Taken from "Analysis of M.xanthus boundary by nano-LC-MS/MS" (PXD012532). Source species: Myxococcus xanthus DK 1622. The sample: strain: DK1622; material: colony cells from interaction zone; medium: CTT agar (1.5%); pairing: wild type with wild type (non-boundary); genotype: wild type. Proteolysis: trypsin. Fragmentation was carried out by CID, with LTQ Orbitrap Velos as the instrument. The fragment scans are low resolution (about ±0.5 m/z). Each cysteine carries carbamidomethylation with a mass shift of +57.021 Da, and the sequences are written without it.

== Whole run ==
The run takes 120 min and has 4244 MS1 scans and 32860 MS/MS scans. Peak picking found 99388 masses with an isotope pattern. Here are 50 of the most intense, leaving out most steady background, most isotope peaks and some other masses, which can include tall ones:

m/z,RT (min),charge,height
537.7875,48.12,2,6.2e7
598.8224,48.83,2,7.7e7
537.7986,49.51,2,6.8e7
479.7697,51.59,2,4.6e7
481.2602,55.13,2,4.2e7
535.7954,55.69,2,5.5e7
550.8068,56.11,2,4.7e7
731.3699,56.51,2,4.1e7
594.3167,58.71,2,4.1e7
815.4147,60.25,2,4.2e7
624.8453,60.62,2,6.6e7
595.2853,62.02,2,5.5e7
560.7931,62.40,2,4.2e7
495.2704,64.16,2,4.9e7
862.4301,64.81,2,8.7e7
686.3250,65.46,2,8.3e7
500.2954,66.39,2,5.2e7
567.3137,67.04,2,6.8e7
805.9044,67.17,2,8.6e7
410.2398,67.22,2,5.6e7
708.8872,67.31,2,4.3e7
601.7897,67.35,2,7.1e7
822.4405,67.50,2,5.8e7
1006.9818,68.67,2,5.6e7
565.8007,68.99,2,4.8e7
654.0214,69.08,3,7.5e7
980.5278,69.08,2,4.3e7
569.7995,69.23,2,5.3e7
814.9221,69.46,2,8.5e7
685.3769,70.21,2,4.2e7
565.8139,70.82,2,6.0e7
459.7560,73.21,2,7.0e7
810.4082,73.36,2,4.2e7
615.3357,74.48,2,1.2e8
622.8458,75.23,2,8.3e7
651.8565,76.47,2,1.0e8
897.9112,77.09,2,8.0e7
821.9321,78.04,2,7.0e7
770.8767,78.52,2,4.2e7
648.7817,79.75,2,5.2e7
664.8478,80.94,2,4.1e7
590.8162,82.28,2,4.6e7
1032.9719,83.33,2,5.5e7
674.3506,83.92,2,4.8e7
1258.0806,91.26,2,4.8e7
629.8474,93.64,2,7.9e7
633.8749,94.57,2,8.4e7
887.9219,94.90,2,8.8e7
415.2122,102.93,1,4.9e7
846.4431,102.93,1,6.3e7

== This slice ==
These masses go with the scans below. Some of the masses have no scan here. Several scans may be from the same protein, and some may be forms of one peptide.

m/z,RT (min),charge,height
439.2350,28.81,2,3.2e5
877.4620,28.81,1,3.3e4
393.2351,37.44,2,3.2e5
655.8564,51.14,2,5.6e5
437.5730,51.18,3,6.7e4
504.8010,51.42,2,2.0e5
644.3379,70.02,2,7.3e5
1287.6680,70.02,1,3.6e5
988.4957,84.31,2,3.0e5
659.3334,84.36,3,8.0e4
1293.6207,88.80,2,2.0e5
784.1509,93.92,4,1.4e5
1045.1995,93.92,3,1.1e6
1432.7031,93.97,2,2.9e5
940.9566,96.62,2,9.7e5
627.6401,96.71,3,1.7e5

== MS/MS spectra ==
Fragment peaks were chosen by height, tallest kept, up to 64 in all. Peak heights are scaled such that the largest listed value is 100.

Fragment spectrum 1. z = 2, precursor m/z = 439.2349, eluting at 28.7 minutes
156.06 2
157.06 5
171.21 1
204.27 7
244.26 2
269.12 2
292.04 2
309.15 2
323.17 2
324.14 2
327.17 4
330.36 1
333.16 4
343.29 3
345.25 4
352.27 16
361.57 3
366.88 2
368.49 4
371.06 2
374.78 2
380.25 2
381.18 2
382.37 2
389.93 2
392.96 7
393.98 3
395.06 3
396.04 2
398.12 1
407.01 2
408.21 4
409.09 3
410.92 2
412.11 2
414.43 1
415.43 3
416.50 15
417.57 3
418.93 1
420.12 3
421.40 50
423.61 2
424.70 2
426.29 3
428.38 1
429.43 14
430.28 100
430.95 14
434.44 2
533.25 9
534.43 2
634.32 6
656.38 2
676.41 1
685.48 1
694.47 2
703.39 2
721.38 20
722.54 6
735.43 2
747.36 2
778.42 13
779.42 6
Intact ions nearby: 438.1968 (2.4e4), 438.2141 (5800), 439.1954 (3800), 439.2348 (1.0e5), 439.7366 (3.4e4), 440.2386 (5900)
Peak identities:
ion	m/z
y2 +GK	204.27
y3 +E	333.16
y5 +VT	533.25
y6 +T	634.32
y7 +S	721.38
y8 +G	778.42
b2 +VG	157.06
b4 +ST	345.25
y7-H2O²⁺	352.27
b4-H2O	327.17
b5-H2O	426.29
precursor-H2O²⁺	430.28
y5 iso1	534.43
y7 iso1	722.54
y8 iso1	779.42
Possible peptides: {"VGSTVTEGK": 0.95}
From: Glycine cleavage system H protein (gcvH, Q1D7X3)

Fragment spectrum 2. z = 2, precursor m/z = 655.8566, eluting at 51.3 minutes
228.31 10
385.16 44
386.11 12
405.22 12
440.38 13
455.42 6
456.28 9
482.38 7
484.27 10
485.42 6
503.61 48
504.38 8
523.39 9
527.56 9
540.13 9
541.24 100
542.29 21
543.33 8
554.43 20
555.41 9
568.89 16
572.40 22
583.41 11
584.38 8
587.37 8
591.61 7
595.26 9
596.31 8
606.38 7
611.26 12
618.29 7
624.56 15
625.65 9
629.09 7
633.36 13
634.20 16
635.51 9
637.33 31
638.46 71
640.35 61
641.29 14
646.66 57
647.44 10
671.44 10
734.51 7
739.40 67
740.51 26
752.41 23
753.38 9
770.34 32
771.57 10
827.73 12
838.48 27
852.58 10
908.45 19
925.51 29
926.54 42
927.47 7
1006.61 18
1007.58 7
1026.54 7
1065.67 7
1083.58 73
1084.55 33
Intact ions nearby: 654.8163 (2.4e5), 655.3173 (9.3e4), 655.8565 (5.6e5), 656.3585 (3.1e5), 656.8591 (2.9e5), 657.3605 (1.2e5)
Peak identities:
ion	m/z
y3 +TQH	385.16
y4 +V	484.27
y5 +G	541.24
y6 +V	640.35
y7 +V	739.40
y8 +V	838.48
y9 +S	925.51
y10 +T	1026.54
y11 +G	1083.58
y12²⁺ +Q	606.38
b6	572.40
b7 +V	671.44
b8 +V	770.34
b10 +GV	926.54
y11-H2O	1065.67
b5-NH3	456.28
b8-H2O	752.41
y9-NH3 or b10-H2O	908.45
precursor-H2O²⁺	646.66
y5 iso1	542.29
y6 iso1	641.29
y7 iso1	740.51
b10 iso1	927.47
y11 iso1	1084.55
Possible peptides: {"VQGTSVVVGVTQH": 0.99}
From: Glycine cleavage system H protein (gcvH, Q1D7X3)

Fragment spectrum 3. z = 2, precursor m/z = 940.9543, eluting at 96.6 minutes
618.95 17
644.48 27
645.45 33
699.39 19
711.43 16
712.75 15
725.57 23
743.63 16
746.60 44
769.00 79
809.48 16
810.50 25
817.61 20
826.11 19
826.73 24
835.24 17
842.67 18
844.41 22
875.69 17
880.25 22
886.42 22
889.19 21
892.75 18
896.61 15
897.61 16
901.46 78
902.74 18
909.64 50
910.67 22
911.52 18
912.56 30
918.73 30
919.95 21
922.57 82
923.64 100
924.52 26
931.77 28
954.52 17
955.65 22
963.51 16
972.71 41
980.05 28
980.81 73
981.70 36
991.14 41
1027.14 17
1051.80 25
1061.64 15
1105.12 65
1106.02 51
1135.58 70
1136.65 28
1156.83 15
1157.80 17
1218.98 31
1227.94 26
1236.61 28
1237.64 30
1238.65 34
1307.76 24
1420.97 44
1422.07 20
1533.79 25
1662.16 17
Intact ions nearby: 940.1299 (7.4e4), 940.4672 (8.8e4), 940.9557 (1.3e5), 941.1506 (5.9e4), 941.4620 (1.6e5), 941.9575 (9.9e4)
Peak identities:
ion	m/z
y6	645.45
y7 +T	746.60
y8 +Y	909.64
y9 +A	980.81
y10 +A	1051.80
y12 +DA	1237.64
b6	644.48
b9 +DAA	901.46
b10 +A	972.71
b11 +Y	1135.58
b12 +T	1236.61
b13 +A	1307.76
b14 +L	1420.97
b15 +L	1533.79
y9-NH3	963.51
b10-H2O	954.52
b10-NH3	955.65
y8 iso1	910.67
y9 iso1	981.70
b11 iso1	1136.65
b14 iso1	1422.07
Possible peptides: {"QVDGLMDAAAYTALLQNS": 0.98}
From: Glycine cleavage system H protein (gcvH, Q1D7X3)

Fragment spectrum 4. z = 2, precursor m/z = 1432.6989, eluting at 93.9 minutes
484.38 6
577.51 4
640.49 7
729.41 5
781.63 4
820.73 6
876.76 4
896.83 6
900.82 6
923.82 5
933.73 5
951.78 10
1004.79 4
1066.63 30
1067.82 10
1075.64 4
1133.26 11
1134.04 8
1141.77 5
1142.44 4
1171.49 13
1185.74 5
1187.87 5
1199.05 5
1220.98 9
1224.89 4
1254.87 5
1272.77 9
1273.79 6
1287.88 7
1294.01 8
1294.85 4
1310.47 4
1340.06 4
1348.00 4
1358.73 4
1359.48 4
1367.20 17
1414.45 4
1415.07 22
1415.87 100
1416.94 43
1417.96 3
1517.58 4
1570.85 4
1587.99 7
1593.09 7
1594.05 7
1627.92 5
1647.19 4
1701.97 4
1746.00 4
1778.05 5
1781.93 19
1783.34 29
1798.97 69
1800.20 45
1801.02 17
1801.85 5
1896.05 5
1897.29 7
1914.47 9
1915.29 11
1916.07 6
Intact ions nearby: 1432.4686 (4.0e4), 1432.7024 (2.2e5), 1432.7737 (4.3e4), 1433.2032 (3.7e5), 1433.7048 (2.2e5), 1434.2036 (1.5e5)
Peak identities:
ion	m/z
y11	1272.77
y14 +PAF	1587.99
y16 +GG	1701.97
y17 +P	1798.97
y26²⁺	1348.00
b7	640.49
b10 +PTL	951.78
b11 +D	1066.63
b13 +PG	1220.98
b17	1593.09
y14-NH3	1570.85
y15-NH3	1627.92
y17-NH3	1781.93
y18-H2O	1896.05
b9-H2O	820.73
b10-H2O	933.73
b24-H2O²⁺	1171.49
a10	923.82
b11 iso1	1067.82
y11 iso1	1273.79
b17 iso1	1594.05
Possible peptides: {"AVGELLGPTLDPGGPAFGGNHWTNPYLN": 0.75, "none of these": 0.25}
From: Lipoprotein (MXAN_4747, Q1D364), if the peptide is right

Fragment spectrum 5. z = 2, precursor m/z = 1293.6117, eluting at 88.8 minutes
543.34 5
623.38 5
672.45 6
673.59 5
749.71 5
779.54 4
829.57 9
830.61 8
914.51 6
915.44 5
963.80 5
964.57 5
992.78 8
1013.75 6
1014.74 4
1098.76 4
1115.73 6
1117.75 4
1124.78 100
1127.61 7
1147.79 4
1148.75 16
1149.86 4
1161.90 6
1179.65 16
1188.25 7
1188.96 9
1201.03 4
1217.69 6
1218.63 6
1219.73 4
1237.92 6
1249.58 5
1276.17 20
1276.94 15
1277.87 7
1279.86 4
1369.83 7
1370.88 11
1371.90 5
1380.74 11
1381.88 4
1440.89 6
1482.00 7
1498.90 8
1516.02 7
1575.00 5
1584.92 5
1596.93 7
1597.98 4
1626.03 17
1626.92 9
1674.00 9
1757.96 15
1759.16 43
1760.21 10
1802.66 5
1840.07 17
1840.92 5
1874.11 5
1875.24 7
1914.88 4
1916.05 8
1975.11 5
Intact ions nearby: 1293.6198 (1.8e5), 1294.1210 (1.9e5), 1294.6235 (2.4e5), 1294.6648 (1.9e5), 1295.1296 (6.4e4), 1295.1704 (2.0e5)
Peak identities:
ion	m/z
y5	543.34
y6 +E	672.45
y8 +EI	914.51
y9 +V	1013.75
y12 +GWI	1369.83
y13 +A	1440.89
y14²⁺ +G	749.71
y16 +PY	1757.96
y22²⁺	1188.25
b8	829.57
b12	1217.69
b18	1914.88
y9 iso1	1014.74
b12 iso1	1218.63
Possible peptides: {"NPSTVNTDPYGAGWIVEIEPSDPK": 0.80, "none of these": 0.20}
From: Glycine cleavage system H protein (gcvH, Q1D7X3), if the peptide is right

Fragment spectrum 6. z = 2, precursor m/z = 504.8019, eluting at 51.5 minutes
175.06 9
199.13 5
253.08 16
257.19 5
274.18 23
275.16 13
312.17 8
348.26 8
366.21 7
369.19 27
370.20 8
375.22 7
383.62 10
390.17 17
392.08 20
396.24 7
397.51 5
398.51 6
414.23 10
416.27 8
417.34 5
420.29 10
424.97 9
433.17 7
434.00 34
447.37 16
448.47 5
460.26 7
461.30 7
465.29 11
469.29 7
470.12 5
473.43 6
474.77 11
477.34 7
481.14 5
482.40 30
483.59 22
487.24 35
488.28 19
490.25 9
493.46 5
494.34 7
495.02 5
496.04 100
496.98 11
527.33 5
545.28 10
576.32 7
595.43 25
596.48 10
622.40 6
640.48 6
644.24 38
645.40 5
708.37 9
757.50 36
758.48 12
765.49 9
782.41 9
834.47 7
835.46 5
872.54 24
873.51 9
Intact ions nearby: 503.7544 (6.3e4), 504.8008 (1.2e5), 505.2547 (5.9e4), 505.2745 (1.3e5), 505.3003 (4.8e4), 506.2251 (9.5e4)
Peak identities:
ion	m/z
y1 +R	175.06
y2 +H	312.17
y3 +G	369.19
y4 +L	482.40
y5 +L	595.43
y6 +L	708.37
y7 +G	765.49
y8²⁺ +T	434.00
y9²⁺ +A	469.29
b5	414.23
b6 +L	527.33
b7 +L	640.48
b9 +GH	834.47
y4-NH3	465.29
b5-H2O	396.24
b7-H2O	622.40
precursor-H2O²⁺	496.04
y3 iso1	370.20
y5 iso1	596.48
b9 iso1	835.46
Possible peptides: {"AATGLLLGHR": 0.99}
From: Lipoprotein (MXAN_4747, Q1D364)

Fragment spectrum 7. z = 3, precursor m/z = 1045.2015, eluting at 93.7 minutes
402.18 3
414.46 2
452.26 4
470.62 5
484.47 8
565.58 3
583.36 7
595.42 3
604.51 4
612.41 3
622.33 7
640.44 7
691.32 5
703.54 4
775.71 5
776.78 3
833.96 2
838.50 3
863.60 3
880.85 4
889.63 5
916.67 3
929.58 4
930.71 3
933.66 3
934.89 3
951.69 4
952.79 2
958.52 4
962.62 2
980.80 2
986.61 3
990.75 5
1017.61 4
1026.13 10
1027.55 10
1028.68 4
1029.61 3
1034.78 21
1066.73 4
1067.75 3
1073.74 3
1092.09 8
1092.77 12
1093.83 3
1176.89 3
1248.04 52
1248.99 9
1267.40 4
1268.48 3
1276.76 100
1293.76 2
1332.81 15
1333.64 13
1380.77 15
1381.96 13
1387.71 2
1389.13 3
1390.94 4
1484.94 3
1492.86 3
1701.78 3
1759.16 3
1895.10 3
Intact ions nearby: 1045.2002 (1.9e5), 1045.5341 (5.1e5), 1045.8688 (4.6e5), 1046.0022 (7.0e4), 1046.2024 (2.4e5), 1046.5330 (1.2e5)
Peak identities:
ion	m/z
y6	775.71
y7 +N	889.63
y8 +T	990.75
y9 +W	1176.89
y12 +GNH	1484.94
y15²⁺ +AFG	880.85
y19²⁺	1034.78
y20²⁺ +D	1092.09
y23²⁺ +PTL	1248.04
y25²⁺ +LG	1332.81
b6	583.36
b7 +G	640.44
b9 +PT	838.50
b10 +L	951.69
b11 +D	1066.73
b10-H2O	933.66
y6 iso1	776.78
b10 iso1	952.79
b11 iso1	1067.75
Possible peptides: {"AVGELLGPTLDPGGPAFGGNHWTNPYLNIR": 0.90}
From: Lipoprotein (MXAN_4747, Q1D364)

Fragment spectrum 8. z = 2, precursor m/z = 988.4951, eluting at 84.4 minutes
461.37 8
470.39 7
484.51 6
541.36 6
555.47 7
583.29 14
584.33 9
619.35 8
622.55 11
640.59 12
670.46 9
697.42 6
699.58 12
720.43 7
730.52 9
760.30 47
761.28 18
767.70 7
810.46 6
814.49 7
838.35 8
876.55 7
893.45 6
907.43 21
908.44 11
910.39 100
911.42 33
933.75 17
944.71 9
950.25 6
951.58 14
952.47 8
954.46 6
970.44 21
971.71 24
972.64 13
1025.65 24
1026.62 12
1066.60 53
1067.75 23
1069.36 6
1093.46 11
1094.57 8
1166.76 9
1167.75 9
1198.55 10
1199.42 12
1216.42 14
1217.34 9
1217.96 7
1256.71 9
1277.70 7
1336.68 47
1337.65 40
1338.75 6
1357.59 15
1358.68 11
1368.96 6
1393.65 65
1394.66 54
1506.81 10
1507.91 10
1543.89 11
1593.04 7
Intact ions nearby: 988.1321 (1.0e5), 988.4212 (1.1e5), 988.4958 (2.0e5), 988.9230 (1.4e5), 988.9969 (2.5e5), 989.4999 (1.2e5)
Against scan 7, the neutral mass is about 1157.61 Da lighter. Shared peaks include scan 7's b6, b7, b9, b10 and b11.
Peak identities:
ion	m/z
y7	699.58
y10 +PGG	910.39
y11 +D	1025.65
y14 +PTL	1336.68
y15 +G	1393.65
y15²⁺	697.42
y16 +L	1506.81
b5	470.39
b6 +L	583.29
b7 +G	640.59
b9 +PT	838.35
b10 +L	951.58
b11 +D	1066.60
b14 +PGG	1277.70
b17 +PAF	1593.04
y10-NH3	893.45
b7-H2O	622.55
b8-NH3	720.43
a6	555.47
y10 iso1	911.42
b10 iso1	952.47
y11 iso1	1026.62
b11 iso1	1067.75
y14 iso1	1337.65
y15 iso1	1394.66
y16 iso1	1507.91
Possible peptides: {"AVGELLGPTLDPGGPAFGGNH": 0.90}
From: Lipoprotein (MXAN_4747, Q1D364)

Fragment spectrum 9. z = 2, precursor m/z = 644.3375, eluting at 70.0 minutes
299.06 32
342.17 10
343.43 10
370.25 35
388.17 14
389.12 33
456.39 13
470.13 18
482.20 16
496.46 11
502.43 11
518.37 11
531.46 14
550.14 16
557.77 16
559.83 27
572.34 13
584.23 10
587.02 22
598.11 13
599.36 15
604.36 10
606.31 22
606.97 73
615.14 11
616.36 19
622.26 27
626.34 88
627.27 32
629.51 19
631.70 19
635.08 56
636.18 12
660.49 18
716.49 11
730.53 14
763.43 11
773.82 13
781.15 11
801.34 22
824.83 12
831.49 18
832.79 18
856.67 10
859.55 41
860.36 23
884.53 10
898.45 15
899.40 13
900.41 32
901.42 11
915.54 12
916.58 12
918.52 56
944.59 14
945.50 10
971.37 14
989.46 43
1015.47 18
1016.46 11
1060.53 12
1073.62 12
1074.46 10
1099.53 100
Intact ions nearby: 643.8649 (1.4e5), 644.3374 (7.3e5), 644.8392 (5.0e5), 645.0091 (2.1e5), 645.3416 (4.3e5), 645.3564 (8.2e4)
Peak identities:
ion	m/z
y4	388.17
y9	918.52
y10 +A	989.46
y11 +A	1060.53
b4	299.06
b5 +A	370.25
b9	801.34
b10 +V	900.41
b11 +A	971.37
b12 +Q	1099.53
a5	342.17
precursor-H2O²⁺	635.08
Possible peptides: {"AGVAAPNGYVAQLG": 0.99}
From: Lipoprotein (MXAN_4747, Q1D364)

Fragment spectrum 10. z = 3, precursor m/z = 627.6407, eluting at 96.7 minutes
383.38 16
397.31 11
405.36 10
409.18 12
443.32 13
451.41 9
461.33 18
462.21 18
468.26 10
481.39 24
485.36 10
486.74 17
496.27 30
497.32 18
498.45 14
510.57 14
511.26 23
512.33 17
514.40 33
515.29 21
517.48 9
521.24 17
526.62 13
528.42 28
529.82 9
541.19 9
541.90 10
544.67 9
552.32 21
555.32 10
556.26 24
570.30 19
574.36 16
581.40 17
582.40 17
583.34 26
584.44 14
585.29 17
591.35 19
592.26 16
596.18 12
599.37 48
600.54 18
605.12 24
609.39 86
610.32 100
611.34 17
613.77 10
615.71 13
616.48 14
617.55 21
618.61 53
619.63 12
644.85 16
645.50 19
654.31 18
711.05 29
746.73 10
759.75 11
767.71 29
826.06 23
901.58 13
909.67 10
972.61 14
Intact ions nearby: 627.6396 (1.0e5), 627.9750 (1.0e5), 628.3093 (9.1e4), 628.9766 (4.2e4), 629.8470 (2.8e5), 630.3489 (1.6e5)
Peak identities:
ion	m/z
y4	461.33
y5 +L	574.36
b9²⁺	451.41
b10²⁺ +A	486.74
b12²⁺ +YT	618.61
b13²⁺ +A	654.31
b14²⁺ +L	711.05
b5-NH3	496.27
y6 or b13-H2O²⁺	645.50
Possible peptides: {"QVDGLMDAAAYTALLQNS": 0.90}
From: Glycine cleavage system H protein (gcvH, Q1D7X3)

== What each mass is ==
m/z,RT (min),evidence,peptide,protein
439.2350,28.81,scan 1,VGSTVTEGK,gcvH
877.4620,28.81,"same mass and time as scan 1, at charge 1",VGSTVTEGK,gcvH
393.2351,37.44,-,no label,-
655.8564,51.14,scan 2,VQGTSVVVGVTQH,gcvH
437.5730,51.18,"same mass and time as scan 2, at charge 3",VQGTSVVVGVTQH,gcvH
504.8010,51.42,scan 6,AATGLLLGHR,Lipoprotein (Q1D364)
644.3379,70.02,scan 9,AGVAAPNGYVAQLG,Lipoprotein (Q1D364)
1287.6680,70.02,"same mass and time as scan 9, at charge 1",AGVAAPNGYVAQLG,Lipoprotein (Q1D364)
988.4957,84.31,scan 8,AVGELLGPTLDPGGPAFGGNH,Lipoprotein (Q1D364)
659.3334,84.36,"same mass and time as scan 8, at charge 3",AVGELLGPTLDPGGPAFGGNH,Lipoprotein (Q1D364)
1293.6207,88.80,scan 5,NPSTVNTDPYGAGWIVEIEPSDPK (uncertain),"gcvH, if the peptide is right"
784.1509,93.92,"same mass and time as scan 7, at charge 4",AVGELLGPTLDPGGPAFGGNHWTNPYLNIR,Lipoprotein (Q1D364)
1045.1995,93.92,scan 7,AVGELLGPTLDPGGPAFGGNHWTNPYLNIR,Lipoprotein (Q1D364)
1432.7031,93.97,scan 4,AVGELLGPTLDPGGPAFGGNHWTNPYLN (uncertain),"Lipoprotein (Q1D364), if the peptide is right"
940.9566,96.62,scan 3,QVDGLMDAAAYTALLQNS,gcvH
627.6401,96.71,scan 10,QVDGLMDAAAYTALLQNS,gcvH

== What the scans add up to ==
- Scans 1, 2, 3 and 10: 3 peptides of Glycine cleavage system H protein (gcvH, Q1D7X3). These scans cover residues 20-32, 48-56 and 112-129 of its 129 residues. Scan 5 may belong here too.
- Scans 6, 7, 8 and 9: 4 peptides of Lipoprotein (MXAN_4747, Q1D364). These scans cover residues 50-73 and 89-118 of its 447 residues. Scan 4 may belong here too.